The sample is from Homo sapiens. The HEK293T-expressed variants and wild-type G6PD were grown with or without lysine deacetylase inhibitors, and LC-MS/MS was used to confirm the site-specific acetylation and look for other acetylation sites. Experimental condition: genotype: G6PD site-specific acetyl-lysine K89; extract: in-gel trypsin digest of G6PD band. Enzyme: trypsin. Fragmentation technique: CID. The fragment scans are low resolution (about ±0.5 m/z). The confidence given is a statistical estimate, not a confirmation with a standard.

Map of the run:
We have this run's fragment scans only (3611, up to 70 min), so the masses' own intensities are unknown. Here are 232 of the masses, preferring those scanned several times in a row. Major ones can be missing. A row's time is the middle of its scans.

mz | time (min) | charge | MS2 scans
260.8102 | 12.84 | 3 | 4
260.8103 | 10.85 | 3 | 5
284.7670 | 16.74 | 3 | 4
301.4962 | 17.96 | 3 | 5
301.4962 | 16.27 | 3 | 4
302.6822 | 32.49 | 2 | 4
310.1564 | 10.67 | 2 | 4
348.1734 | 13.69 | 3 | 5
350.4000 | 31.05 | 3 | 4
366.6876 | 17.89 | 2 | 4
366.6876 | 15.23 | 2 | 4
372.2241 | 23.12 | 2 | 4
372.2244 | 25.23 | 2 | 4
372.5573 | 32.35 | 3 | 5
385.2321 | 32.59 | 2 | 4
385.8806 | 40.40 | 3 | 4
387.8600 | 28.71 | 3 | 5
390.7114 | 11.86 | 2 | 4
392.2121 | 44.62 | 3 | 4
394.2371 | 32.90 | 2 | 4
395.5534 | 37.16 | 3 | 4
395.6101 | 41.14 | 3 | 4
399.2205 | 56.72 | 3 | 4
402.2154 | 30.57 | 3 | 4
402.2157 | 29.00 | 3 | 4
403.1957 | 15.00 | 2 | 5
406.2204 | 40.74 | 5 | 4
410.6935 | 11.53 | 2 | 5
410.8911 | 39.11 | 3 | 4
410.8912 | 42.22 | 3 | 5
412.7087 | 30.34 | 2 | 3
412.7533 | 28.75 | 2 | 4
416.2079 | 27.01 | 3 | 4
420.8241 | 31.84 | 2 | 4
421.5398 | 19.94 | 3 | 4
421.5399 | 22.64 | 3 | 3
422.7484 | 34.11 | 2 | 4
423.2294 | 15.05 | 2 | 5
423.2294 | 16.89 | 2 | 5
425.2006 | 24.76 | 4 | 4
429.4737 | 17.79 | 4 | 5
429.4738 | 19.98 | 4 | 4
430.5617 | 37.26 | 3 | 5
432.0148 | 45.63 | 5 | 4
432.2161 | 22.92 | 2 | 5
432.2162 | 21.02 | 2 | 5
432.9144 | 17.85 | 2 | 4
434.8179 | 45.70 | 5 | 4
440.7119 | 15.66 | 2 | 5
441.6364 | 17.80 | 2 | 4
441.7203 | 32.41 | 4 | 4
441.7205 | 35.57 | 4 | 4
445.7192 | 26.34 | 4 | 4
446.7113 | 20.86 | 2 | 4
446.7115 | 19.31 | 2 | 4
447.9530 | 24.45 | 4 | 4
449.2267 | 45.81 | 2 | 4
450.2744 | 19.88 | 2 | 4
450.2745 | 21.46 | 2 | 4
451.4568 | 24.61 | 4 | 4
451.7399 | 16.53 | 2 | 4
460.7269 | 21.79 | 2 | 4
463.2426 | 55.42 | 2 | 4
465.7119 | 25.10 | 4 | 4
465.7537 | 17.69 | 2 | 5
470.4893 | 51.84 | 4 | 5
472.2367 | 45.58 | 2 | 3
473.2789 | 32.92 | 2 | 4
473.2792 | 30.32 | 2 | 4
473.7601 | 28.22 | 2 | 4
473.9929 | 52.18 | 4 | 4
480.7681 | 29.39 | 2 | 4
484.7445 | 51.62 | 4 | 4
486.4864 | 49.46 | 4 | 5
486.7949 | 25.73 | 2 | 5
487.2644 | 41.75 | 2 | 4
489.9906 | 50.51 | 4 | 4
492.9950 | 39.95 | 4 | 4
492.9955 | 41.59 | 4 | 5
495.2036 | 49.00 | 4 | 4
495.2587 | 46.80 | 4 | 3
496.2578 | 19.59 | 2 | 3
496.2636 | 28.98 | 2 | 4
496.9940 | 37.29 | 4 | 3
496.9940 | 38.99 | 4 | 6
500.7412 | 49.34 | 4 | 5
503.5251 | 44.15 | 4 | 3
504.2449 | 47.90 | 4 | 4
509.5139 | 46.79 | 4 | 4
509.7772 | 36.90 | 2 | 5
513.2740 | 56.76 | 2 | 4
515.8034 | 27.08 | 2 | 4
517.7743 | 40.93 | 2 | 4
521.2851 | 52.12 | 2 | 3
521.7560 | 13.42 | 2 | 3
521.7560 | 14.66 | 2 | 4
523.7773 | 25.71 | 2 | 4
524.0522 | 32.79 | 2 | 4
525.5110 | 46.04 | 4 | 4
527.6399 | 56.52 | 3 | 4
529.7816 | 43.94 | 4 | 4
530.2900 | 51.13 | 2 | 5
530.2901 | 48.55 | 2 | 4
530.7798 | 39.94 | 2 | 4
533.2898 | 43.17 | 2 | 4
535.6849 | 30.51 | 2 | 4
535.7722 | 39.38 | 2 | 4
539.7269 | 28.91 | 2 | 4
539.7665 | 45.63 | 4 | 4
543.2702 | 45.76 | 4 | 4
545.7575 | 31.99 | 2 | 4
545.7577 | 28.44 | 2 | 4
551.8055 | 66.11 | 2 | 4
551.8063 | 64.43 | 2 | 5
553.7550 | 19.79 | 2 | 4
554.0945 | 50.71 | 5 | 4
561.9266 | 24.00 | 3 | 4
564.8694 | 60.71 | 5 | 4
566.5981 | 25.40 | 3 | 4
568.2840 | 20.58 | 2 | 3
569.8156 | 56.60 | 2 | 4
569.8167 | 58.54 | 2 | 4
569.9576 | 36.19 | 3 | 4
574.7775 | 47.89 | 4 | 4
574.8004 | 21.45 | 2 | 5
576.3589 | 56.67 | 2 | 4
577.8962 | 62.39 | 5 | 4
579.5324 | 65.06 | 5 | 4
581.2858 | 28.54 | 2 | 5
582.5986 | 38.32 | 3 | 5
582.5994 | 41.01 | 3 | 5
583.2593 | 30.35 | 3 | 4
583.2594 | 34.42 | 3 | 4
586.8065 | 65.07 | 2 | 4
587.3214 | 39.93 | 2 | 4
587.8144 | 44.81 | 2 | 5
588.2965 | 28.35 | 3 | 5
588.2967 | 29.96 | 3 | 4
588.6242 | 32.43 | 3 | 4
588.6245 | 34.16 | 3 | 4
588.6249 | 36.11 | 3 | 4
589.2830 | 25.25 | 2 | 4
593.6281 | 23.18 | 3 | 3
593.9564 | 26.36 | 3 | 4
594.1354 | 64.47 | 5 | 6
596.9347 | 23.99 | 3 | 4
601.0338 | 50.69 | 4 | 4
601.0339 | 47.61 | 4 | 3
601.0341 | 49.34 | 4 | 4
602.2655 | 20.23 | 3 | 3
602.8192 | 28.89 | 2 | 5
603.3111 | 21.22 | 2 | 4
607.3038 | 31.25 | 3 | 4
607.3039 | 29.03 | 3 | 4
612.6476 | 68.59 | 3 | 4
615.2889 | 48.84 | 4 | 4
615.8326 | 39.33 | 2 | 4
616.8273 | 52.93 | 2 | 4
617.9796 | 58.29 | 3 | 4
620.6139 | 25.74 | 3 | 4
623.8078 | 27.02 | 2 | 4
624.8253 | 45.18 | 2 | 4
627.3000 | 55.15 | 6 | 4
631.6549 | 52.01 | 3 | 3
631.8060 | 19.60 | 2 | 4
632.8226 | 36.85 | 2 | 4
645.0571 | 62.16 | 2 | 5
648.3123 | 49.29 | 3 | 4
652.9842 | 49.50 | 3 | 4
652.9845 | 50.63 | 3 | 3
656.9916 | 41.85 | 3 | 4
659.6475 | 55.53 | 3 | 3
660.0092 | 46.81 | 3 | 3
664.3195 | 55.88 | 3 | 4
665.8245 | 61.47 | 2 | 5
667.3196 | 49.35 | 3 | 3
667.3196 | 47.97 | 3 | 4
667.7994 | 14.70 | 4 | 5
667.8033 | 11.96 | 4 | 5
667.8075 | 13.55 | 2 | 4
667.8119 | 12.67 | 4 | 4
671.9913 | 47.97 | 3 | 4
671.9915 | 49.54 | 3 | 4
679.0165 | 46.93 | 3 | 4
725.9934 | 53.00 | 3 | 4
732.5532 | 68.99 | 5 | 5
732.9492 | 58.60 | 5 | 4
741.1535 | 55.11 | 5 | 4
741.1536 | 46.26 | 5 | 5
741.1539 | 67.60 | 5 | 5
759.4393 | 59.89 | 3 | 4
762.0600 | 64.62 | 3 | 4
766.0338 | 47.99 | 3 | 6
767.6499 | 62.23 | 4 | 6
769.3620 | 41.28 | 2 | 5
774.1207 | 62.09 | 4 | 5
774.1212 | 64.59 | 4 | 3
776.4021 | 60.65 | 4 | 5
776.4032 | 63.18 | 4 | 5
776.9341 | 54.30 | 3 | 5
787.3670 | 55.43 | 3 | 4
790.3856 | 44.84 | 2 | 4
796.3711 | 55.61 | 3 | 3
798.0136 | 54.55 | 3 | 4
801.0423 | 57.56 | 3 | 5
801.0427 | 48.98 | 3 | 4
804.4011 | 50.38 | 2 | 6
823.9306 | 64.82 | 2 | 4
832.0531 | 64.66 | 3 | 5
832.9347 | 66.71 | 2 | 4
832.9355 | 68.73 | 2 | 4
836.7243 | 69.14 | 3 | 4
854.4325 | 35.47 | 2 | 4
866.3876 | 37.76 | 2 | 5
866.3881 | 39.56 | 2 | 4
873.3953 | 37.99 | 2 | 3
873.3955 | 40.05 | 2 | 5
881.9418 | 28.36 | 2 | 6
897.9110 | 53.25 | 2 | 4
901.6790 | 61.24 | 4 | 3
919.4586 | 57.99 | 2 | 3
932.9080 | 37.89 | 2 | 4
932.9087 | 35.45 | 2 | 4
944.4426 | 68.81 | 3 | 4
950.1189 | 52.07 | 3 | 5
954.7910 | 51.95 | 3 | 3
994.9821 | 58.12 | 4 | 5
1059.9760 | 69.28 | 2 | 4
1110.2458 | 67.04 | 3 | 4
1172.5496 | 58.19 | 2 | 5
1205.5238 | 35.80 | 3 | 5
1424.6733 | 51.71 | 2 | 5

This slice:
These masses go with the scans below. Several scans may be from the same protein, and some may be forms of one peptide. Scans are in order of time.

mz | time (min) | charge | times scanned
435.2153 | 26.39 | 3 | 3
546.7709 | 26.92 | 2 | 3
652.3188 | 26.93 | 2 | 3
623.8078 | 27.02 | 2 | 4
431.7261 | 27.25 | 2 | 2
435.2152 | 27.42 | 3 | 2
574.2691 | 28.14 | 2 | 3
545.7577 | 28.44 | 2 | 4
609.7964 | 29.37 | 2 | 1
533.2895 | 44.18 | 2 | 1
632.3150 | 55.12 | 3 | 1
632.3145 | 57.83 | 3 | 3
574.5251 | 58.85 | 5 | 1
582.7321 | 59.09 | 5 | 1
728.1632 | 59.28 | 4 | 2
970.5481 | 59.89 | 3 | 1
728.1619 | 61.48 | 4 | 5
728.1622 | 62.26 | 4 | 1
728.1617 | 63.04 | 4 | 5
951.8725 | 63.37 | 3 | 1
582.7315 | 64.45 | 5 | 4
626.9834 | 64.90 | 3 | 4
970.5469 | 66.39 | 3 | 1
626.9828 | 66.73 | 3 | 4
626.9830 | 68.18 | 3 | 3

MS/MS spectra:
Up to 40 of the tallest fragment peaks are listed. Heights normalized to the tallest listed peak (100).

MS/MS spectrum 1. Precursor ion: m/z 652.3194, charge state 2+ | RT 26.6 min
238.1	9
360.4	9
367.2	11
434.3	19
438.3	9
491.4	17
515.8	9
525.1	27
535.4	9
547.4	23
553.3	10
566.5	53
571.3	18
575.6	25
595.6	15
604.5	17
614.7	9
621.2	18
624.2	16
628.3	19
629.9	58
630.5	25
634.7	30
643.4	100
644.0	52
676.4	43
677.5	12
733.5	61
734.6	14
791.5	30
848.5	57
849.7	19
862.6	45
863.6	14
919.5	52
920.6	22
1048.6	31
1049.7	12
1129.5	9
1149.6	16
Fragment annotation:
- y2 +K(+57.02)R, 360.4
- y3 +M, 491.4
- y4 +L, 604.5
- y5 +E, 733.5
- y6 +D, 848.5
- y7 +A, 919.5
- y8 +E, 1048.6
- y8 2+, 525.1
- y9 +T, 1149.6
- y9 2+, 575.6
- y10 2+ +P, 624.2
- b6, 571.3
- b10, 1129.5
- y8-H2O 2+, 515.8
- y9-H2O 2+, 566.5
- b3-H2O, 238.1
- b4-H2O, 367.2
- b5-H2O, 438.3
- b6-H2O, 553.3
- parent-H2O 2+, 643.4
- y5 13C, 734.6
- y6 13C, 849.7
- y7 13C, 920.6
- y8 13C, 1049.7
Proposed peptide: GPTEADELMK(+57.02)R
Conf.: tentative, 50%
Lower-ranked matches: GPTEADE(+57.02)LMKR, doubtful, 10%; GPTEADELM(+57.02)KR, doubtful, 5%; GPTEAD(+57.02)ELMKR, doubtful, 5%; something else, doubtful, 30%
The fragments leave the site open.

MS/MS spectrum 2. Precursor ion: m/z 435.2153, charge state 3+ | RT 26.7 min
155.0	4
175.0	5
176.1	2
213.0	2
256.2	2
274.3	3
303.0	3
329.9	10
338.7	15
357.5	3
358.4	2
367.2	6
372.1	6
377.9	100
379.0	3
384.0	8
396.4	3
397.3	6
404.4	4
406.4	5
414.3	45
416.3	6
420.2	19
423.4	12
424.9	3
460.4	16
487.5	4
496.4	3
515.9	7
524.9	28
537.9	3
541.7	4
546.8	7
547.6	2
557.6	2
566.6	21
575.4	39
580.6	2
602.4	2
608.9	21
Fragment annotation:
- y1 +R, 175.0
- y5 2+, 338.7
- y6 2+ +D(+57.02), 424.9
- y7 2+ +A, 460.4
- y8 2+ +E, 524.9
- y9 2+ +T, 575.4
- y9 3+, 384.0
- b2 +GP, 155.0
- b3 +T, 256.2
- y5-H2O 2+, 329.9
- y9-H2O 2+, 566.6
- b4-H2O, 367.2
Proposed peptide: GPTEAD(+57.02)ELMKR
Conf.: tentative, 55%
Lower-ranked matches: GPTEADE(+57.02)LMKR, doubtful, 15%; something else, doubtful, 30%
The fragments leave the site open.

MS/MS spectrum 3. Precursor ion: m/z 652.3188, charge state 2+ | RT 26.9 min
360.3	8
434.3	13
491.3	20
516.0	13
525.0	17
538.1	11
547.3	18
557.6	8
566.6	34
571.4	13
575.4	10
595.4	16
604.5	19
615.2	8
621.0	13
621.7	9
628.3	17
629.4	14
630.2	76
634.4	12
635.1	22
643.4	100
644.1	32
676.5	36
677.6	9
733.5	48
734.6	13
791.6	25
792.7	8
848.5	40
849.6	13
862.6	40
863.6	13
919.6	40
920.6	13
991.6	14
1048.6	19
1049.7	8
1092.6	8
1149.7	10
Fragment annotation: -
Proposed peptide: unknown

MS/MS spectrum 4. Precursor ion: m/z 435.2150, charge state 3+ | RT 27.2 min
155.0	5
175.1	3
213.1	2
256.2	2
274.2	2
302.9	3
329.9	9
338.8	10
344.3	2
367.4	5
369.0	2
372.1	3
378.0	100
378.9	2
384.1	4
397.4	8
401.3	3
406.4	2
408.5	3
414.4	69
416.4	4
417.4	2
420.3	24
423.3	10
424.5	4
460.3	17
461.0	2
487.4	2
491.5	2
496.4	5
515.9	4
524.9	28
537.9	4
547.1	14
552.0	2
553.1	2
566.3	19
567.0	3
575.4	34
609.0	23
Fragment annotation: -
Proposed peptide: unknown

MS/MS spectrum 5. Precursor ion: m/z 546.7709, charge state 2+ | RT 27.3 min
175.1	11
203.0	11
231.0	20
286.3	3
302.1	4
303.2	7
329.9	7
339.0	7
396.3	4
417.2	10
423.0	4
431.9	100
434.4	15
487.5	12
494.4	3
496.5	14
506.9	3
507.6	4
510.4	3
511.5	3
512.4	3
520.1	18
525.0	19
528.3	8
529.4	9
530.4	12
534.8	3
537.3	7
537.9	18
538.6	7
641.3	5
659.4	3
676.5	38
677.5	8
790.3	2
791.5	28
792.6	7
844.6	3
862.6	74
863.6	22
Fragment annotation:
- y1 +R, 175.1
- y2 +K, 303.2
- y3 +M, 434.4
- y5 +EL, 676.5
- y5 2+, 339.0
- y6 +D, 791.5
- y6 2+, 396.3
- y7 +A, 862.6
- y7 2+, 431.9
- y8 2+ +E, 496.5
- b2 +TE, 231.0
- b3 +A, 302.1
- b4 +D, 417.2
- b7 +ELM, 790.3
- y2-NH3, 286.3
- y4-NH3, 530.4
- y7-H2O, 844.6
- y8-H2O 2+, 487.5
- b5-H2O, 528.3
- b6-H2O, 641.3
- a2, 203.0
- parent-H2O 2+, 537.9
- y5 13C, 677.5
- y6 13C, 792.6
- y7 13C, 863.6
Proposed peptide: TEADELMKR
Conf.: confident, 99%

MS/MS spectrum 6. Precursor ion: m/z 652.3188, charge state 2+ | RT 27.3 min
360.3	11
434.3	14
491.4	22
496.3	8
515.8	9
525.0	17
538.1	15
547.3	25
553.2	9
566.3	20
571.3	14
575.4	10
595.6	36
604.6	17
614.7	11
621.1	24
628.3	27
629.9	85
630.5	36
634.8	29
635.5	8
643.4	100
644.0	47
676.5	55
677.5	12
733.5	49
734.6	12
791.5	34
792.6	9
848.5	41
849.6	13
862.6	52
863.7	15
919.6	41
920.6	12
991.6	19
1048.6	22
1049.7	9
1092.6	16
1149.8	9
Fragment annotation:
- y2 +K(+57.02)R, 360.3
- y3 +M, 491.4
- y4 +L, 604.6
- y5 +E, 733.5
- y6 +D, 848.5
- y7 +A, 919.6
- y8 +E, 1048.6
- y8 2+, 525.0
- y9 2+ +T, 575.4
- b6, 571.3
- parent-H2O 2+, 643.4
- y5 13C, 734.6
- y6 13C, 849.6
- y7 13C, 920.6
- y8 13C, 1049.7
Proposed peptide: GPTEADELMK(+57.02)R
Conf.: doubtful, 35%
Lower-ranked matches: GPTEADE(+57.02)LMKR, doubtful, 15%; GPTEADELM(+57.02)KR, doubtful, 5%; (+57.02)-GPTEADELMKR, doubtful, 5%; something else, tentative, 40%
The fragments leave the site open.

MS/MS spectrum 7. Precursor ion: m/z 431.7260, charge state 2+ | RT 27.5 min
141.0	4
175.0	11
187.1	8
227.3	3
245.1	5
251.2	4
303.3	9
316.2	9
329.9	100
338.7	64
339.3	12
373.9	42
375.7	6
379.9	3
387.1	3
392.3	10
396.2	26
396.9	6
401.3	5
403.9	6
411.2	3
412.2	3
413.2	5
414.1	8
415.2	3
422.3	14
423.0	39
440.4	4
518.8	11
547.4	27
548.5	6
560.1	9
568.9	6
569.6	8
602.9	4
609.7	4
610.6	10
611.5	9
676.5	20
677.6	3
Relative to scan 5, this peptide measures about 230.09 Da lighter. Recurring here: scan 5's y1, y2, y5, y5 2+ and y6 2+. Moved by the same mass: scan 5's b4 to 187.1 (b2 here), b7 to 560.1 (b5 here).
Fragment annotation:
- y1 +R, 175.0
- y2 +K, 303.3
- y4 +LM, 547.4
- y5 +E, 676.5
- y5 2+, 338.7
- y6 2+ +D, 396.2
- b2 +AD, 187.1
- b3 +E, 316.2
- b5 +LM, 560.1
- y5-H2O 2+, 329.9
- b4-H2O, 411.2
- a4, 401.3
- parent-H2O 2+, 423.0
- y4 13C, 548.5
- y5 13C, 677.6
Proposed peptide: ADELMKR
Conf.: fairly confident, 95%

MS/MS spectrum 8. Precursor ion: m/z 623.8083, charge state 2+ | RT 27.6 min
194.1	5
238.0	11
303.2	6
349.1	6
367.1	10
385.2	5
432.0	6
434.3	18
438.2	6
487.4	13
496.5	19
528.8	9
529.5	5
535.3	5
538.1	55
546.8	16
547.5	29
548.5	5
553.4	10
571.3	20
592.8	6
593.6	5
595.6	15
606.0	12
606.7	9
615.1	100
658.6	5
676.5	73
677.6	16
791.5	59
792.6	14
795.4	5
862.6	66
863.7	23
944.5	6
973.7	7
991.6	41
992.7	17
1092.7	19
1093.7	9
Relative to scan 5, the neutral mass is about 154.07 Da heavier. Shared peaks include scan 5's y2, y3, y5, y6, y7, y7 2+ and y8 2+. Shifted by that mass: scan 5's b2 to 385.2 (b4 here), b4 to 571.3 (b6 here), b7 to 944.5 (b9 here).
Fragment annotation:
- y2 +KR, 303.2
- y3 +M, 434.3
- y4 +L, 547.5
- y5 +E, 676.5
- y6 +D, 791.5
- y7 +A, 862.6
- y7 2+, 432.0
- y8 +E, 991.6
- y8 2+, 496.5
- y9 +T, 1092.7
- y9 2+, 546.8
- y10 2+ +P, 595.6
- b4, 385.2
- b6 +AD, 571.3
- b9 +ELM, 944.5
- y4-H2O, 529.5
- y5-H2O, 658.6
- y8-H2O, 973.7
- y8-H2O 2+, 487.4
- y9-H2O 2+, 538.1
- b4-H2O, 367.1
- b5-H2O, 438.2
- b6-H2O, 553.4
- b8-H2O, 795.4
- parent-H2O 2+, 615.1
- y4 13C, 548.5
- y5 13C, 677.6
- y6 13C, 792.6
- y7 13C, 863.7
- y8 13C, 992.7
- y9 13C, 1093.7
Proposed peptide: GPTEADELMKR
Conf.: confident, 99%

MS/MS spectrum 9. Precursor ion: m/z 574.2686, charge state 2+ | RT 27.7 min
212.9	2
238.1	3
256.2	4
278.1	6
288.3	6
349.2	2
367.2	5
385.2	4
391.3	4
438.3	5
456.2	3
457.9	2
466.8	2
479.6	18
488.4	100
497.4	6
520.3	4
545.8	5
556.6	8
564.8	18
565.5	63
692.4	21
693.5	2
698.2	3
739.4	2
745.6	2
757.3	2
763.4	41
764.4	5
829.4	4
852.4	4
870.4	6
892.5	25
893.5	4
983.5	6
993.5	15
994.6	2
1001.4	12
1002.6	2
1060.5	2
Against scan 8, the neutral mass is about 99.08 Da lighter. Shared peaks include that scan's b4. Shifted by that mass, divided by the ion's charge: scan 8's y6 to 692.4 (y5 here), y7 to 763.4 (y6 here), y8 to 892.5 (y7 here), y9 to 993.5 (y8 here), y9 2+ to 497.4 (y8 2+ here).
Fragment annotation:
- y2 +MK, 278.1
- y3 +L, 391.3
- y4 +E, 520.3
- y5 +D(+57.02), 692.4
- y6 +A, 763.4
- y7 +E, 892.5
- y8 +T, 993.5
- y8 2+, 497.4
- y9 2+ +P, 545.8
- b3 +GPT, 256.2
- b4 +E, 385.2
- b5 +A, 456.2
- b7 +D(+57.02)E, 757.3
- b8 +L, 870.4
- b9 +M, 1001.4
- y8-H2O 2+, 488.4
- b3-H2O, 238.1
- b4-H2O, 367.2
- b5-H2O, 438.3
- b7-H2O, 739.4
- b8-H2O, 852.4
- b9-H2O, 983.5
- parent-H2O 2+, 565.5
- y5 13C, 693.5
- y6 13C, 764.4
- y7 13C, 893.5
- y8 13C, 994.6
- b9 13C, 1002.6
Proposed peptide: GPTEAD(+57.02)ELMK
Conf.: leaning, 75%
Lower-ranked matches: GPTEADE(+57.02)LMK, doubtful, 10%
The fragments leave the site open.

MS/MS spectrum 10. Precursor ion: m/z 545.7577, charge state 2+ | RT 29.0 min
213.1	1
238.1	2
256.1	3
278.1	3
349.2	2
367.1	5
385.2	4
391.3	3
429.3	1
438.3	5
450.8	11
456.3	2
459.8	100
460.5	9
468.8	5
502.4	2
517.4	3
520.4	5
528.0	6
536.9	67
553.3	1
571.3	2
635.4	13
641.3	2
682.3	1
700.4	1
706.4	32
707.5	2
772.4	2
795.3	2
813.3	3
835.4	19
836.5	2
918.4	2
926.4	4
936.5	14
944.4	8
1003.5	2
Relative to scan 8, this peptide measures about 156.10 Da lighter. Shared peaks include that scan's b4, b6 and b9. Shifted by that mass: that scan's y3 to 278.1 (y2 here), y4 to 391.3 (y3 here), y5 to 520.4 (y4 here), y6 to 635.4 (y5 here), y7 to 706.4 (y6 here).
Fragment annotation:
- y2 +MK, 278.1
- y3 +L, 391.3
- y4 +E, 520.4
- y5 +D, 635.4
- y6 +A, 706.4
- y7 +E, 835.4
- y8 +T, 936.5
- y8 2+, 468.8
- y9 2+ +P, 517.4
- b3 +GPT, 256.1
- b4 +E, 385.2
- b5 +A, 456.3
- b6 +D, 571.3
- b7 +E, 700.4
- b8 +L, 813.3
- b9 +M, 944.4
- y8-H2O, 918.4
- y8-H2O 2+, 459.8
- b3-H2O, 238.1
- b4-H2O, 367.1
- b5-H2O, 438.3
- b6-H2O, 553.3
- b7-H2O, 682.3
- b9-H2O, 926.4
- parent-H2O 2+, 536.9
- y6 13C, 707.5
- y7 13C, 836.5
Proposed peptide: GPTEADELMK
Conf.: confident, 99%

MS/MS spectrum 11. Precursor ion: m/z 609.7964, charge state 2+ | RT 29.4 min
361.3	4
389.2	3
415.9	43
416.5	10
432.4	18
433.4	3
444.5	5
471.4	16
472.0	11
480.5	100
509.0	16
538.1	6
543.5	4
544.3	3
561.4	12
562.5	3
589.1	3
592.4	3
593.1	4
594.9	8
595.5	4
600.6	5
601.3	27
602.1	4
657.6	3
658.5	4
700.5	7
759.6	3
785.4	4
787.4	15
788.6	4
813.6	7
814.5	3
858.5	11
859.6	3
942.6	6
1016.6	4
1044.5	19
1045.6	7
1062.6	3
Fragment annotation:
- y3 +AWR, 432.4
- y4 +E, 561.4
- y6 2+ +LR, 415.9
- y7 2+ +E, 480.5
- y8 2+ +D, 538.1
- b3 +(+57.02)-SDE, 389.2
- b5 +LR, 658.5
- b6 +E, 787.4
- b7 +A, 858.5
- b8 +W, 1044.5
- y4-H2O, 543.5
- y5-NH3, 700.5
- y6-NH3, 813.6
- y7-NH3, 942.6
- y7-H2O 2+, 471.4
- a8, 1016.6
- y3 13C, 433.4
- y4 13C, 562.5
- b6 13C, 788.6
- y6-NH3 13C, 814.5
- b7 13C, 859.6
- b8 13C, 1045.6
Proposed peptide: (+57.02)-SDELREAWR
Conf.: leaning, 70%
Lower-ranked matches: something else, doubtful, 30%

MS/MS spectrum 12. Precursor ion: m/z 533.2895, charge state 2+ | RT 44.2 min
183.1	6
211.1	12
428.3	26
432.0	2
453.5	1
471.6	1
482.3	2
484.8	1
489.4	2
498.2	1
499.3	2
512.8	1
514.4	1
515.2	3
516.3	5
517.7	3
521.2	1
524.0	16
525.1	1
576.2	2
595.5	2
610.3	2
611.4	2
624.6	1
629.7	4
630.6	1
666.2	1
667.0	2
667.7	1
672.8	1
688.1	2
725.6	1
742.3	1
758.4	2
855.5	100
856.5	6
Fragment annotation:
- y4, 482.3
- y7 +PYI, 855.5
- y7 2+, 428.3
- b2 +PI, 211.1
- a2, 183.1
- parent-H2O 2+, 524.0
- y7 13C, 856.5
Proposed peptide: PIPYIYGSR
Conf.: confident, 99%

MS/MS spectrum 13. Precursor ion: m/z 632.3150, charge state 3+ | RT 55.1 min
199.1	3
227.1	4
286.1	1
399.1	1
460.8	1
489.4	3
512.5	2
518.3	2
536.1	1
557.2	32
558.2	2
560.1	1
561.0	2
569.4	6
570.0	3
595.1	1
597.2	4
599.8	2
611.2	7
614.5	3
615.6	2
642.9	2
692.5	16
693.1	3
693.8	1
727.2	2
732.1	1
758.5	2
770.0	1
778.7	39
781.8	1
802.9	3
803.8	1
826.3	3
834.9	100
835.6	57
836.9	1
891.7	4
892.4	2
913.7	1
Fragment annotation:
- y8 2+, 489.4
- y9 2+ +C(+57.02), 569.4
- y11 2+ +VF, 692.5
- y12 2+ +D(+57.02), 778.7
- y13 2+ +L, 834.9
- y13 3+, 557.2
- y14 2+ +I, 891.7
- b2 +LI, 227.1
- b5 +LD(+57.02)V, 611.2
- a2, 199.1
Proposed peptide: LILD(+57.02)VFC(+57.02)GSQM(+15.99)HFVR
Conf.: fairly confident, 90%

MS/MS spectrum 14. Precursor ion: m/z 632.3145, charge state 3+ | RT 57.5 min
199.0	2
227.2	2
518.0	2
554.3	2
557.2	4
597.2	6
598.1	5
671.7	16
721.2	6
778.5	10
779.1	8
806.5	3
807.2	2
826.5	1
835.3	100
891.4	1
Same precursor as scan 13, but 2 min later. A modification may sit on another residue here, which would move the fragments between the two sites. Shared peaks include scan 13's b2, y12 2+, y13 2+ and y13 3+.
Fragment annotation:
- y8 2+, 518.0
- y10 2+ +FC(+57.02), 671.7
- y11 2+ +V, 721.2
- y12 2+ +D, 778.5
- y13 2+ +L, 835.3
- y13 3+, 557.2
- b2 +LI, 227.2
- b5 +LDV, 554.3
- y4-H2O, 597.2
Proposed peptide: LILDVFC(+57.02)GSQM(+15.99)H(+57.02)FVR
Conf.: leaning, 65%
Lower-ranked matches: something else, doubtful, 35%

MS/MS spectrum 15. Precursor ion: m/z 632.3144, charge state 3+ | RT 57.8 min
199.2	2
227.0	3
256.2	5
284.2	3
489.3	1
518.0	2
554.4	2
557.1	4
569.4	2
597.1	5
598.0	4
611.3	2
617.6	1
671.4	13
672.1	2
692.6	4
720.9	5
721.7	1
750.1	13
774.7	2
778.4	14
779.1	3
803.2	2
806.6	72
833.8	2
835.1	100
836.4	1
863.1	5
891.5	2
Fragment annotation: -
Proposed peptide: no reliable match

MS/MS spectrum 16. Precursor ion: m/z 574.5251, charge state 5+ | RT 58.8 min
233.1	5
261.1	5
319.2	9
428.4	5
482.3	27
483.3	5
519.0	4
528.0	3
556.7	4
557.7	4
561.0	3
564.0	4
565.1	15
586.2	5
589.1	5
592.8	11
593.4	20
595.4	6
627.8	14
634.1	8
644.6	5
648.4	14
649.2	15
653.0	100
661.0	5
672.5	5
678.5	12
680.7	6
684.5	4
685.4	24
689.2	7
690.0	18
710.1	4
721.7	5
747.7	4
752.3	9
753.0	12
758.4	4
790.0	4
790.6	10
Fragment annotation:
- y3 +GSR, 319.2
- y4 +Y, 482.3
- y5 +I, 595.4
- y6 +Y, 758.4
- y12 2+, 710.1
- b6, 685.4
- b13 2+, 790.0
- y4 13C, 483.3
Proposed peptide: IFTPLLH(+15.99)QIELEKPKPIPYIYGSR
Conf.: tentative, 45%
Lower-ranked matches: IFTP(+15.99)LLHQIELEKPKPIPYIYGSR, doubtful, 20%; something else, doubtful, 35%
The fragments leave the site open.

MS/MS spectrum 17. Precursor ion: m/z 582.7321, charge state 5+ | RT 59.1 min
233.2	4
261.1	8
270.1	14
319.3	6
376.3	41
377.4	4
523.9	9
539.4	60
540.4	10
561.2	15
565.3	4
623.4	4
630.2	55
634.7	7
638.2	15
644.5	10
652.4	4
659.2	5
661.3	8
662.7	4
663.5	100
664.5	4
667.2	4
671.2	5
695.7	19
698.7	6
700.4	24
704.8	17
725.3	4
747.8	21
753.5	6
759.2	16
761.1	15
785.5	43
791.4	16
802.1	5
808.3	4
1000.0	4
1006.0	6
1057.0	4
Fragment annotation: -
Proposed peptide: unidentified

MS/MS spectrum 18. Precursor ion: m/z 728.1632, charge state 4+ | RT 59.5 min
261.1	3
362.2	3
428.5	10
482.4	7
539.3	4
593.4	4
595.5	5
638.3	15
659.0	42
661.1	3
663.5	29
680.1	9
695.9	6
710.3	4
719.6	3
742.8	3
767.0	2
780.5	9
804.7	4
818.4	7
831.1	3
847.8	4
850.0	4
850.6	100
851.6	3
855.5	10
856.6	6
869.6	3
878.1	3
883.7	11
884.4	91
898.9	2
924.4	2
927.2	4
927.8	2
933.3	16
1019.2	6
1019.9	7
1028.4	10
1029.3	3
Fragment annotation:
- y4, 482.4
- y5 +I, 595.5
- y7 +PY, 855.5
- y7 2+, 428.5
- y12 2+, 710.3
- y14 2+ +LE, 831.1
- y15 2+ +E(+57.02), 924.4
- y19 3+, 780.5
- y23 3+, 933.3
- b2 +IF, 261.1
- b3 +T, 362.2
- b17 2+, 1028.4
- b22 3+, 883.7
- y7 13C, 856.6
Proposed peptide: IFTPLLHQIE(+57.02)LEKPKPIPYIYGSR
Conf.: doubtful, 15%
Lower-ranked matches: IFTPLLH(+57.02)QIELEKPKPIPYIYGSR, doubtful, 15%; something else, leaning, 70%
The fragments leave the site open.

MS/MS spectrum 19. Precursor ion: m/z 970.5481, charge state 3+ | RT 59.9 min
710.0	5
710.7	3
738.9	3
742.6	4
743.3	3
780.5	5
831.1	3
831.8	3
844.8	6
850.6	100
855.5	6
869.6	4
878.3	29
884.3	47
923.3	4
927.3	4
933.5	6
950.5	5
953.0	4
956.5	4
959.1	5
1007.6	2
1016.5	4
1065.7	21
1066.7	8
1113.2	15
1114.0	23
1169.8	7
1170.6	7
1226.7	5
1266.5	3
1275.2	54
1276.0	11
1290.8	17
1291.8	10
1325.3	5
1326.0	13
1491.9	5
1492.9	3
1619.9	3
Fragment annotation:
- y7, 855.5
- y9 +PI, 1065.7
- y11 +PK, 1290.8
- y12 2+ +K, 710.0
- y14 2+ +LE, 831.1
- y17 2+ +QIE, 1016.5
- y18 2+ +H(+57.02), 1113.2
- y18 3+, 742.6
- y19 2+ +L, 1169.8
- y21 2+ +PL, 1275.2
- b8, 1007.6
- b12, 1491.9
- b13 +K, 1619.9
- b15 2+ +PK, 923.3
- y8-H2O, 950.5
- y9 13C, 1066.7
- y11 13C, 1291.8
- b12 13C, 1492.9
Proposed peptide: IFTPLLH(+57.02)QIELEKPKPIPYIYGSR
Conf.: doubtful, 30%
Lower-ranked matches: IFTPLLHQIE(+57.02)LEKPKPIPYIYGSR, doubtful, 5%; something else, leaning, 65%
The fragments leave the site open.

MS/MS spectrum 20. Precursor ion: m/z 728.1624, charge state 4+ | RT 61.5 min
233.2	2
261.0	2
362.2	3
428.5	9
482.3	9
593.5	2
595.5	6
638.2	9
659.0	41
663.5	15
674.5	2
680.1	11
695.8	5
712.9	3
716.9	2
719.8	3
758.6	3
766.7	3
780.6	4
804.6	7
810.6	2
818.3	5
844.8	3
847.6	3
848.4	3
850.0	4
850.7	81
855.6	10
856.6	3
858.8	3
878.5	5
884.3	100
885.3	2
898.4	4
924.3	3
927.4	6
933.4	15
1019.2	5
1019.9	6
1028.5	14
Fragment annotation:
- y4, 482.3
- y5 +I, 595.5
- y6 +Y, 758.6
- y7 +P, 855.6
- y7 2+, 428.5
- y15 2+, 924.3
- y22 3+, 884.3
- b3 +IFT, 362.2
- b17 2+, 1028.5
- y7 13C, 856.6
Proposed peptide: IFTPLLHQIELEK(+57.02)PKPIPYIYGSR
Conf.: doubtful, 10%
Lower-ranked matches: IFTPLLHQIELE(+57.02)KPKPIPYIYGSR, doubtful, 5%; IFTPLLHQIELEKPK(+57.02)PIPYIYGSR, doubtful, 5%; IFTPLLHQIE(+57.02)LEKPKPIPYIYGSR, doubtful, 5%; something else, leaning, 75%
The fragments leave the site open.

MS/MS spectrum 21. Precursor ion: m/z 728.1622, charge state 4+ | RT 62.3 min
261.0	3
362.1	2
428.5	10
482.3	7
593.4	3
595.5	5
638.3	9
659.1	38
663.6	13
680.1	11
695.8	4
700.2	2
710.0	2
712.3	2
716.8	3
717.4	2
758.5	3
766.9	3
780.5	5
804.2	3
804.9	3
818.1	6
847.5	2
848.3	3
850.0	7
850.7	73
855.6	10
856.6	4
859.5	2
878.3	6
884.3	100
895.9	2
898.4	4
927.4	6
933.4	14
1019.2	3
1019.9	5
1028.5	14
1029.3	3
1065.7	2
Fragment annotation:
- y4, 482.3
- y5 +I, 595.5
- y6 +Y, 758.5
- y7 +P, 855.6
- y7 2+, 428.5
- y9 +PI, 1065.7
- y12 2+ +KPK, 710.0
- y22 3+, 884.3
- b3 +IFT, 362.1
- b17 2+, 1028.5
- b17-H2O 3+, 680.1
- y7 13C, 856.6
Proposed peptide: IFTPLLHQIELE(+57.02)KPKPIPYIYGSR
Conf.: doubtful, 15%
Lower-ranked matches: IFTPLLH(+57.02)QIELEKPKPIPYIYGSR, doubtful, 5%; IFTPLLHQIELEKPK(+57.02)PIPYIYGSR, doubtful, 5%; IFTPLLHQIELEK(+57.02)PKPIPYIYGSR, doubtful, 5%; something else, leaning, 70%
The fragments leave the site open.

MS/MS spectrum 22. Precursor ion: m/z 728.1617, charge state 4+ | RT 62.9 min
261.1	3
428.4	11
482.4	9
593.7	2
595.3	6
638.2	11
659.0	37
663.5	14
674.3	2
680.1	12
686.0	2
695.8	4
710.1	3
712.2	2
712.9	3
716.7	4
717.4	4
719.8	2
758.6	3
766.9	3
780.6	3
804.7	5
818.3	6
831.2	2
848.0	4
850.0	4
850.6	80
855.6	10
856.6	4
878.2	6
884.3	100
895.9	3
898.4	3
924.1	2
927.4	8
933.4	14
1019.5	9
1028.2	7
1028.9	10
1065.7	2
Fragment annotation:
- y4, 482.4
- y5 +I, 595.3
- y6 +Y, 758.6
- y7 +P, 855.6
- y7 2+, 428.4
- y9 +PI, 1065.7
- y22 3+, 884.3
- b2 +IF, 261.1
- b17 2+, 1028.2
- b17-H2O 2+, 1019.5
- y21 3+ or y14-H2O 2+, 850.6
- y7 13C, 856.6
Proposed peptide: IFTPLLHQIELEKPK(+57.02)PIPYIYGSR
Conf.: doubtful, 15%
Lower-ranked matches: IFTPLLHQIE(+57.02)LEKPKPIPYIYGSR, doubtful, 10%; IFTPLLH(+57.02)QIELEKPKPIPYIYGSR, doubtful, 5%; something else, leaning, 70%
The fragments leave the site open.

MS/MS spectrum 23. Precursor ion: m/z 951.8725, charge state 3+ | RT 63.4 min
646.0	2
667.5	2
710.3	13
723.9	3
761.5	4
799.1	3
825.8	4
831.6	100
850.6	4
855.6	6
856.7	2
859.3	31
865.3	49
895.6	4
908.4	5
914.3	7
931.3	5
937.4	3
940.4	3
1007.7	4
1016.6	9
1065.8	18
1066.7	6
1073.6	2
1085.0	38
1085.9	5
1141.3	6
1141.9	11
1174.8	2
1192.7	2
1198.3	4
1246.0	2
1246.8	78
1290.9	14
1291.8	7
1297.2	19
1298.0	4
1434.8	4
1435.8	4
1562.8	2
Fragment annotation:
- y7, 855.6
- y9 +PI, 1065.8
- y11 +PK, 1290.9
- y11 2+, 646.0
- y12 2+ +K, 710.3
- y15 2+ +ELE, 895.6
- y18 2+ +HQI, 1085.0
- y19 2+ +L, 1141.3
- y20 3+ +L, 799.1
- y22 2+ +TP, 1297.2
- y22 3+, 865.3
- b10, 1192.7
- b12 +LE, 1434.8
- b6-H2O, 667.5
- b10-H2O, 1174.8
- y7 13C, 856.7
- y9 13C, 1066.7
- y11 13C, 1291.8
- b12 13C, 1435.8
Proposed peptide: IFTPLLHQIELEKPKPIPYIYGSR picked at isotope +1
Conf.: doubtful, 30%
Lower-ranked matches: IFTPLLHQ(+0.98)IELEKPKPIPYIYGSR, doubtful, 10%; something else, tentative, 60%
Deamidation and a 13C precursor both add about 1 Da.

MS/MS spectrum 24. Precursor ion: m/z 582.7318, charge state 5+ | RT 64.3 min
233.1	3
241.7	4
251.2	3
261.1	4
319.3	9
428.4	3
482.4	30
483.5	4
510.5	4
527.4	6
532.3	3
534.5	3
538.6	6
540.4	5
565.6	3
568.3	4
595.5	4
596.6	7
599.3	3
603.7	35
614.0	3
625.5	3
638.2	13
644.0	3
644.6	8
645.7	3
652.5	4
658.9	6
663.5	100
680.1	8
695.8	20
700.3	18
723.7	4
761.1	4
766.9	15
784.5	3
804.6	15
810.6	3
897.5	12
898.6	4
Fragment annotation: -
Proposed peptide: unassigned

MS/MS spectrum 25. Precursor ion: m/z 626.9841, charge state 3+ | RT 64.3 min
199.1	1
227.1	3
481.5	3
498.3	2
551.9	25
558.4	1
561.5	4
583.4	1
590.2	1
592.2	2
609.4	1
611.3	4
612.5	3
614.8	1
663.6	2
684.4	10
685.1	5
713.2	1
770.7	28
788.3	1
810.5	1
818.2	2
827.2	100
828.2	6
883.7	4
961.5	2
Against scan 13, the neutral mass is about 15.99 Da lighter. Shared peaks include that scan's b2 and b5. Shifted by that mass, divided by the ion's charge: scan 13's y8 2+ to 481.5, y9 2+ to 561.5, y11 2+ to 684.4, y12 2+ to 770.7, y13 2+ to 827.2.
Fragment annotation:
- y8, 961.5
- y8 2+, 481.5
- y9 2+ +C(+57.02), 561.5
- y11 2+ +VF, 684.4
- y12 2+ +D(+57.02), 770.7
- y13 2+ +L, 827.2
- y13 3+, 551.9
- y14 2+ +I, 883.7
- b2 +LI, 227.1
- b5 +LD(+57.02)V, 611.3
Proposed peptide: LILD(+57.02)VFC(+57.02)GSQMHFVR
Conf.: leaning, 65%
Lower-ranked matches: LILDVFC(+57.02)GSQM(+57.02)HFVR, doubtful, 5%; something else, doubtful, 30%
The fragments leave the site open.

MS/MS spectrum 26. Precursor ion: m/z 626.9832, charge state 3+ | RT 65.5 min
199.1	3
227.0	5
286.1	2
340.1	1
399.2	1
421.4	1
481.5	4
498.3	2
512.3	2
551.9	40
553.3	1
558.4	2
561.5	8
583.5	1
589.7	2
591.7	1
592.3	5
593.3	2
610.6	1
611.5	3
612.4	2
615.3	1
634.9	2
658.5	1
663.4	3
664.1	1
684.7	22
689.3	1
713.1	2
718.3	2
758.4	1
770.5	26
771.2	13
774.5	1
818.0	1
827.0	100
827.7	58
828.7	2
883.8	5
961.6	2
Against scan 13, this peptide measures about 16.00 Da lighter. Recurring here: that scan's b5. Moved by the same mass, divided by the ion's charge: that scan's y8 2+ to 481.5, y9 2+ to 561.5, y11 2+ to 684.7, y12 2+ to 770.5, y13 2+ to 827.0.
Fragment annotation:
- y4, 558.4
- y8, 961.6
- y8 2+, 481.5
- y9 2+ +C(+57.02), 561.5
- y11 2+ +VF, 684.7
- y12 2+ +D(+57.02), 770.5
- y13 2+ +L, 827.0
- y13 3+, 551.9
- y14 2+ +I, 883.8
- b5, 611.5
Proposed peptide: LILD(+57.02)VFC(+57.02)GSQMHFVR
Conf.: fairly confident, 90%

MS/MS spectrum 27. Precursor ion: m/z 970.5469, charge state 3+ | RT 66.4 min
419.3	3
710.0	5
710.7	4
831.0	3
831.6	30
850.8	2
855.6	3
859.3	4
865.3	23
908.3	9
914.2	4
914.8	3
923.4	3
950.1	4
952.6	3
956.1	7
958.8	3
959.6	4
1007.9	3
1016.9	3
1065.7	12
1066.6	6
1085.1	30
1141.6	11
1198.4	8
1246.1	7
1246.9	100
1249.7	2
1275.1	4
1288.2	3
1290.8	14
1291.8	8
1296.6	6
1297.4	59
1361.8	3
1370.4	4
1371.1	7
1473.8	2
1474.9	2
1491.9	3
Fragment annotation:
- y7, 855.6
- y9 +PI, 1065.7
- y11 +PK, 1290.8
- y12 2+ +K, 710.0
- y14 2+ +LE, 831.0
- y19 2+, 1141.6
- y22 3+ +TPL, 865.3
- y23 2+ +F, 1370.4
- b3 +(+57.02)-IFT, 419.3
- b10, 1249.7
- b12 +LE, 1491.9
- b15 2+ +KPK, 923.4
- y9 13C, 1066.6
- y11 13C, 1291.8
Proposed peptide: (+57.02)-IFTPLLHQIELEKPKPIPYIYGSR
Conf.: doubtful, 35%
Lower-ranked matches: something else, leaning, 65%

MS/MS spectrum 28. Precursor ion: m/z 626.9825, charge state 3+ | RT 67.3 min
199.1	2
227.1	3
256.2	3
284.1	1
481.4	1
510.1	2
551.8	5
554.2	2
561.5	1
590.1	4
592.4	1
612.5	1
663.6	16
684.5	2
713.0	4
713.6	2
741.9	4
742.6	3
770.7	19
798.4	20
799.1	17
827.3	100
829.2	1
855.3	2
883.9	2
Fragment annotation:
- y9 2+, 590.1
- y10 2+ +F, 663.6
- y11 2+ +V, 713.0
- y12 2+ +D, 770.7
- y13 2+ +L, 827.3
- y13 3+, 551.8
- y14 2+ +I, 883.9
- b2 +LI, 227.1
- y2-H2O, 256.2
Proposed peptide: LILDVFC(+57.02)GSQMH(+57.02)FVR
Conf.: tentative, 40%
Lower-ranked matches: LILDVFC(+57.02)GSQM(+57.02)HFVR, doubtful, 30%; something else, doubtful, 30%
The fragments leave the site open.

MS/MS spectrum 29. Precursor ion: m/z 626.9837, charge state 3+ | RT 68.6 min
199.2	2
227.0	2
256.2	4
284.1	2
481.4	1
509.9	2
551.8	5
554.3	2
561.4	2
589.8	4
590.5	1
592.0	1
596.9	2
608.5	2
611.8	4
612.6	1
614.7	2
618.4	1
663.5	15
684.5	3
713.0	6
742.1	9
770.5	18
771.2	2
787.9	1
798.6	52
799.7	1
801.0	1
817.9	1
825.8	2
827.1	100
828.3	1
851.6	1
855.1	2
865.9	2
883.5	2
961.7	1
Fragment annotation: -
Proposed peptide: unidentified

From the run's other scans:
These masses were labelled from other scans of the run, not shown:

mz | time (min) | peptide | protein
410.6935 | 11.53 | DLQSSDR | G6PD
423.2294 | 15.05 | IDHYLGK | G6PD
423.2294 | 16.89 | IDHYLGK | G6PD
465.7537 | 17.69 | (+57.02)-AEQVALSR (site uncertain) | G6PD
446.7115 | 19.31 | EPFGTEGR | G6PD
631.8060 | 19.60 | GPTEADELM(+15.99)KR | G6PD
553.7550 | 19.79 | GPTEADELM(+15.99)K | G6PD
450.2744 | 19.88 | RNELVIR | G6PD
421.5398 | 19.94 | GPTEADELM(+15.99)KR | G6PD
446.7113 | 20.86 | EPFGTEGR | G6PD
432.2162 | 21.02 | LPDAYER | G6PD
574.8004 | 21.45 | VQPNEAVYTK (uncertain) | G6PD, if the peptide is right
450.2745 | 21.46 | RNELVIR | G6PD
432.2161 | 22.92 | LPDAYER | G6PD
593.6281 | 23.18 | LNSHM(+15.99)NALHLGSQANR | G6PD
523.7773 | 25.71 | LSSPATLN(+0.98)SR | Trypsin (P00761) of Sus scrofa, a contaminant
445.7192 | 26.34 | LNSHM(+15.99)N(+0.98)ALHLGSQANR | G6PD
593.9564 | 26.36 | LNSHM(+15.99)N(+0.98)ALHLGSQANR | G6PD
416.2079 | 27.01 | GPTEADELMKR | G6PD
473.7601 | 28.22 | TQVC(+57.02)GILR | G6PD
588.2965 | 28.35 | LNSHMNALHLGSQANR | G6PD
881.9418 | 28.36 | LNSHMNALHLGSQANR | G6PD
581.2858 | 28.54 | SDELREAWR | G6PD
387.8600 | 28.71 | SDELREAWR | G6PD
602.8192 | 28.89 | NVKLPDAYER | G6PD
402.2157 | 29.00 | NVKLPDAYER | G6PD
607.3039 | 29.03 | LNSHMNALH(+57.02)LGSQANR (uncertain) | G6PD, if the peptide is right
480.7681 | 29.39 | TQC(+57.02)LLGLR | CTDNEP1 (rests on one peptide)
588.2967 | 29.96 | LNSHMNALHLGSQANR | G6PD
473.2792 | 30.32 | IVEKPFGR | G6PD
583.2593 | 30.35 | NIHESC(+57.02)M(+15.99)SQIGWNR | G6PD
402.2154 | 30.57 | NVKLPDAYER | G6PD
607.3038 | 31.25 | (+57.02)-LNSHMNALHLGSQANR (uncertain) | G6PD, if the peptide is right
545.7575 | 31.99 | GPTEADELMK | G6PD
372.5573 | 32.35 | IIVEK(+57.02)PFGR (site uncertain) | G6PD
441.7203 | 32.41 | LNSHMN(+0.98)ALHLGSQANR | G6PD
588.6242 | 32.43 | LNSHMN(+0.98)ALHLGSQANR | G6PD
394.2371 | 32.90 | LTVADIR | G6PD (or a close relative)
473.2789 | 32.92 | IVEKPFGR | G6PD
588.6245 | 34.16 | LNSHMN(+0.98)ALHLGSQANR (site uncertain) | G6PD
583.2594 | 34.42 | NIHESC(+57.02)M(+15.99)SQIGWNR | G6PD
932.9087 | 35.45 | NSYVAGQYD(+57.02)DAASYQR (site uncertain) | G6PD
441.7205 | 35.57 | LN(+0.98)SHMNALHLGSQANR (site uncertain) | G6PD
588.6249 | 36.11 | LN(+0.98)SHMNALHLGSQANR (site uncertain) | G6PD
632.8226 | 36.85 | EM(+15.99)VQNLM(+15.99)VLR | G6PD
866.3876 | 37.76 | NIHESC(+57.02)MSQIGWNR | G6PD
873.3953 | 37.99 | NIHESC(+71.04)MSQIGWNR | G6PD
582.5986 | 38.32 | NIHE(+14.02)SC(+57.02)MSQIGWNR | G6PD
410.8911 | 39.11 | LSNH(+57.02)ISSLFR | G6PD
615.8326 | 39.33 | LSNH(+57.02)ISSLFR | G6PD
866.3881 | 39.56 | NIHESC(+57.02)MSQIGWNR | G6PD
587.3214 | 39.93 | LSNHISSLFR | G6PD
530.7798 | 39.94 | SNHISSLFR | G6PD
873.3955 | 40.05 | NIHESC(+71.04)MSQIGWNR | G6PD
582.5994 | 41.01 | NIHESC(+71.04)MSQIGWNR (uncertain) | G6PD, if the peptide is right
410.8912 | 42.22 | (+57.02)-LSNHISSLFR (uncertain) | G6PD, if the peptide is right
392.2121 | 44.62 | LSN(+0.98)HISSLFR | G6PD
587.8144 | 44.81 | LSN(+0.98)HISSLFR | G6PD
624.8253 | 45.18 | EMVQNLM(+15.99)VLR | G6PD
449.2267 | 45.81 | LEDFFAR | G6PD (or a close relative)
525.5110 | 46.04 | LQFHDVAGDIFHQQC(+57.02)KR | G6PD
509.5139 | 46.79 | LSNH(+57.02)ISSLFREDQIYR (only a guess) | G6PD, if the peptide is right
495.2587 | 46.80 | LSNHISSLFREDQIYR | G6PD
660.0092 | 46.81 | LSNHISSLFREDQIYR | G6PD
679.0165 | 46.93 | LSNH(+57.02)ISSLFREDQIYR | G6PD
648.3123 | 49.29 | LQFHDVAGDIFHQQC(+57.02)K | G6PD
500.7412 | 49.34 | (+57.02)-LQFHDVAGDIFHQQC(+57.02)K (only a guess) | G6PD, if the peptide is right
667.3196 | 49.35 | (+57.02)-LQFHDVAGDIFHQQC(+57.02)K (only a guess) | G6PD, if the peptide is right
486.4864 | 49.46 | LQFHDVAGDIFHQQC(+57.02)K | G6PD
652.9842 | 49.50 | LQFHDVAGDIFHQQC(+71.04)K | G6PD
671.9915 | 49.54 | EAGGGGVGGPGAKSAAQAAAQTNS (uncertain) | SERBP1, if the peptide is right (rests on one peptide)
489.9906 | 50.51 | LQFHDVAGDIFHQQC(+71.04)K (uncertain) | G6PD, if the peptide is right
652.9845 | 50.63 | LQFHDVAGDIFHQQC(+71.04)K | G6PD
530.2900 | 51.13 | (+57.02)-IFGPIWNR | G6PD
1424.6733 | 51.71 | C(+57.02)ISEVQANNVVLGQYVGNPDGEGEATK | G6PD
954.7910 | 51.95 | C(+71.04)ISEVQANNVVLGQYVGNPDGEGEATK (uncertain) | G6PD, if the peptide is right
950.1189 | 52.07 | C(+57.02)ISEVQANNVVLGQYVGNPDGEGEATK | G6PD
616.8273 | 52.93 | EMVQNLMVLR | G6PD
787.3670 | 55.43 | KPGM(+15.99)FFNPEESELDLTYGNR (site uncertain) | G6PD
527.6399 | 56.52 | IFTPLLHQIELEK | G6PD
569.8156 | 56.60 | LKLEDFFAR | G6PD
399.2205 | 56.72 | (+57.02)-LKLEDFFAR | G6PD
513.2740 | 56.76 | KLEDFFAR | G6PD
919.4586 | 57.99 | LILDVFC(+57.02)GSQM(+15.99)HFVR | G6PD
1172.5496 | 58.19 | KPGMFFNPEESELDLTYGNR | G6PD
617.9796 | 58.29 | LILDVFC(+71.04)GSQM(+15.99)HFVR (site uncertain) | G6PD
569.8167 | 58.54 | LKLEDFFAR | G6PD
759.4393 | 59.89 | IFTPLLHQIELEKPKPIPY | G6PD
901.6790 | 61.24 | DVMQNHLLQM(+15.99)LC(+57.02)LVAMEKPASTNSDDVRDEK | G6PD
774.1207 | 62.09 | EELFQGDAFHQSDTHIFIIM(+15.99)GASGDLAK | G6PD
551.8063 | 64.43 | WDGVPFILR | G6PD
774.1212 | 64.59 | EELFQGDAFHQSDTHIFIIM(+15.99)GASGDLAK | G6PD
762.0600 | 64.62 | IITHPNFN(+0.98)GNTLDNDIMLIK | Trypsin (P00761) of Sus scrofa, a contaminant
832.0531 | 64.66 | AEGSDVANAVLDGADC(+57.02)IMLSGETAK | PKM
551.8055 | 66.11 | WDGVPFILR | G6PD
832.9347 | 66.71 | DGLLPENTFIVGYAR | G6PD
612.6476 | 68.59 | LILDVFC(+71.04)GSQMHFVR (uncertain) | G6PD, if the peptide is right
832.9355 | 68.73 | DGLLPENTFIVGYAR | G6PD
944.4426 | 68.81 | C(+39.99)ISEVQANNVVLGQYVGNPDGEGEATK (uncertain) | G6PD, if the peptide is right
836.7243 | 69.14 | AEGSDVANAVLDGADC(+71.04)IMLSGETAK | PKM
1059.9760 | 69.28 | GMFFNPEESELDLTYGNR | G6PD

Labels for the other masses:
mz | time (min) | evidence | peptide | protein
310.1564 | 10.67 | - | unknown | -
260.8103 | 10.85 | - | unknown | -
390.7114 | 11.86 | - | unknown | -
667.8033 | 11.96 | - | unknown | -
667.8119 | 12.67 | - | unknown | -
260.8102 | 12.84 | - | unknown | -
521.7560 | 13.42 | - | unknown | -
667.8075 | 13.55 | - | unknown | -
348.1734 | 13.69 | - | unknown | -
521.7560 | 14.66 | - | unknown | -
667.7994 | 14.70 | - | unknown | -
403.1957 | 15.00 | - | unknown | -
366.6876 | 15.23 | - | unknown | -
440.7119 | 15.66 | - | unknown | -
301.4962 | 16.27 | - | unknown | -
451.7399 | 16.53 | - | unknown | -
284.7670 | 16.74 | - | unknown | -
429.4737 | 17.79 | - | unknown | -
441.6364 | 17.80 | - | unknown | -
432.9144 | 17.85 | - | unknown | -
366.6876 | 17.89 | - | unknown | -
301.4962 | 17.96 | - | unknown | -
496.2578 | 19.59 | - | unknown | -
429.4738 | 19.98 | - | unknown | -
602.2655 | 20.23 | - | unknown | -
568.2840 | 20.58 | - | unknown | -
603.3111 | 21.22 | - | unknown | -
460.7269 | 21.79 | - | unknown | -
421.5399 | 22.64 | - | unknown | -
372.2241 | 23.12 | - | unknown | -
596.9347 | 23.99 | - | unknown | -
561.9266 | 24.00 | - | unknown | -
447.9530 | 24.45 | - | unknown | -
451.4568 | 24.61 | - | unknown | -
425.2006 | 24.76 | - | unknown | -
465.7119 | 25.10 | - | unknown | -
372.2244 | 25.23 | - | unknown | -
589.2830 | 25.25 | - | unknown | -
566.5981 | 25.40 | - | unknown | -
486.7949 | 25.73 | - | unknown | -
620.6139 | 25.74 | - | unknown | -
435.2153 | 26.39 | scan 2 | GPTEAD(+57.02)ELMKR (uncertain) | G6PD, if the peptide is right
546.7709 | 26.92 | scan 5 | TEADELMKR | G6PD
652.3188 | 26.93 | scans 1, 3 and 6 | GPTEADELMK(+57.02)R (only a guess) | G6PD, if the peptide is right
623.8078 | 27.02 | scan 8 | GPTEADELMKR | G6PD
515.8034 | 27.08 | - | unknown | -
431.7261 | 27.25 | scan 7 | ADELMKR | G6PD
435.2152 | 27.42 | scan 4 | unknown | -
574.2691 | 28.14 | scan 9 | GPTEAD(+57.02)ELMK (site uncertain) | G6PD
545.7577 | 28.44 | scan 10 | GPTEADELMK | G6PD
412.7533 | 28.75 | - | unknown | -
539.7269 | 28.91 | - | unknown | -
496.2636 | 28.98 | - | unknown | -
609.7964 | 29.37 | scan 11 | (+57.02)-SDELREAWR (uncertain) | G6PD, if the peptide is right
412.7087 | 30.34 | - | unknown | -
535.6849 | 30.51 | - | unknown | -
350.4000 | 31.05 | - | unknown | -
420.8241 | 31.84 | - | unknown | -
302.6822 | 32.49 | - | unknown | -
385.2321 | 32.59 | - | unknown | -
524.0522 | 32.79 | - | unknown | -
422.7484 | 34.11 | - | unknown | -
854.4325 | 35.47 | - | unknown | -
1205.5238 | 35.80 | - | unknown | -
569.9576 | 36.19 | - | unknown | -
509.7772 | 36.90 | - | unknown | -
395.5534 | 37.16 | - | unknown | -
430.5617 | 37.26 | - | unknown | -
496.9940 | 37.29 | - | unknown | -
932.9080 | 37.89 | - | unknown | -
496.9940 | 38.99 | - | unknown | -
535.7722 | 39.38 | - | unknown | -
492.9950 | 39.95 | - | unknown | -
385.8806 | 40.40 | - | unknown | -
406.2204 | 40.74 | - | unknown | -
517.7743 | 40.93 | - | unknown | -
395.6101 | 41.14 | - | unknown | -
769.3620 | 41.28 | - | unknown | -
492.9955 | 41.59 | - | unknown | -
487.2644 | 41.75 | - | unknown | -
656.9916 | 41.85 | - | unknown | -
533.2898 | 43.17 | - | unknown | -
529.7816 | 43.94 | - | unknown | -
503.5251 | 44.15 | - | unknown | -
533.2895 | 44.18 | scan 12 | PIPYIYGSR | G6PD
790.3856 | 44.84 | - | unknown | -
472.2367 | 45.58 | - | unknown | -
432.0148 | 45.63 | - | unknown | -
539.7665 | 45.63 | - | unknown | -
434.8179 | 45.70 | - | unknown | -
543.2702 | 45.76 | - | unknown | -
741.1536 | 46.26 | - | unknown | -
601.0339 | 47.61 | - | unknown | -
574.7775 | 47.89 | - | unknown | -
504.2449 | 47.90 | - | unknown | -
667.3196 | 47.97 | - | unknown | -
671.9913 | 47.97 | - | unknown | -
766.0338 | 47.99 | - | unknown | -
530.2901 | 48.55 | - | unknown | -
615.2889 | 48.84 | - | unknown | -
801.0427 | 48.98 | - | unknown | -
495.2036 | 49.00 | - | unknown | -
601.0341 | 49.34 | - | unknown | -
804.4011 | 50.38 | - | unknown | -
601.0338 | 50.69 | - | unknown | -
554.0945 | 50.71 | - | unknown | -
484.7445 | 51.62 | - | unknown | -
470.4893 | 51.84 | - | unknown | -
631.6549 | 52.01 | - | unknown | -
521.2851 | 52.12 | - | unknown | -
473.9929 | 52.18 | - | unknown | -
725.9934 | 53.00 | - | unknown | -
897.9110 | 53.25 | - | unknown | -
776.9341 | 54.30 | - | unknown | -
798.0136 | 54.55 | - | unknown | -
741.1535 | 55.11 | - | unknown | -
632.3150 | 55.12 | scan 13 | LILD(+57.02)VFC(+57.02)GSQM(+15.99)HFVR | G6PD
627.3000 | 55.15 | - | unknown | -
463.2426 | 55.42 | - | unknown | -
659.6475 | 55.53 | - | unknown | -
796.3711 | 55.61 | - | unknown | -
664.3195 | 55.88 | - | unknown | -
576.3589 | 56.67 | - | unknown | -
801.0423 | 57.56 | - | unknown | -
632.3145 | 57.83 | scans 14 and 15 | LILDVFC(+57.02)GSQM(+15.99)H(+57.02)FVR (uncertain) | G6PD, if the peptide is right
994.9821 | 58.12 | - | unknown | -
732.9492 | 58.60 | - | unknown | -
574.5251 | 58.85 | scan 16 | IFTPLLH(+15.99)QIELEKPKPIPYIYGSR (only a guess) | G6PD, if the peptide is right
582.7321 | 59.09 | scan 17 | unknown | -
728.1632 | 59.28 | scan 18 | IFTPLLHQIE(+57.02)LEKPKPIPYIYGSR (only a guess) | G6PD, if the peptide is right
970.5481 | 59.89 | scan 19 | IFTPLLH(+57.02)QIELEKPKPIPYIYGSR (only a guess) | G6PD, if the peptide is right
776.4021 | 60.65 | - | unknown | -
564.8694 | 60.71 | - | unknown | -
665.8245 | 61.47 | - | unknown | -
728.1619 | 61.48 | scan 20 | IFTPLLHQIELEK(+57.02)PKPIPYIYGSR (only a guess) | G6PD, if the peptide is right
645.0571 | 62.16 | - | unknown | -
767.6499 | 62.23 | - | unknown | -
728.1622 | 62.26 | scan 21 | IFTPLLHQIELE(+57.02)KPKPIPYIYGSR (only a guess) | G6PD, if the peptide is right
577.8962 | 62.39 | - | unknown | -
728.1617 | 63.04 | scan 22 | IFTPLLHQIELEKPK(+57.02)PIPYIYGSR (only a guess) | G6PD, if the peptide is right
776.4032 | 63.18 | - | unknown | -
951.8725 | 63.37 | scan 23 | IFTPLLHQIELEKPKPIPYIYGSR picked at isotope +1 (only a guess) | G6PD, if the peptide is right
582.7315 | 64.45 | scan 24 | unknown | -
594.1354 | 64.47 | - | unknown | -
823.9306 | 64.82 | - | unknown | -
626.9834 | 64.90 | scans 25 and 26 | LILD(+57.02)VFC(+57.02)GSQMHFVR | G6PD
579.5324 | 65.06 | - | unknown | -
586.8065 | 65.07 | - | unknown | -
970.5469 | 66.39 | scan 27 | (+57.02)-IFTPLLHQIELEKPKPIPYIYGSR (only a guess) | G6PD, if the peptide is right
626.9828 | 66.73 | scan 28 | LILDVFC(+57.02)GSQMH(+57.02)FVR (only a guess) | G6PD, if the peptide is right
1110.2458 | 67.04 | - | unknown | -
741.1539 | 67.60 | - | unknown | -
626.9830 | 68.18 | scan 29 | unknown | -
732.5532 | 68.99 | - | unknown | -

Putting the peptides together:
- Scans 5, 7, 8, 9, 10, 12, 13 and 26: 6 peptides of Glucose-6-phosphate 1-dehydrogenase (G6PD, P11413). These scans cover residues 440-454 and 479-498 of its 515 residues. Scans 1, 2, 6, 11, 14, 16, 18, 19, 20, 21, 22, 23, 25, 27 and 28 may belong here too.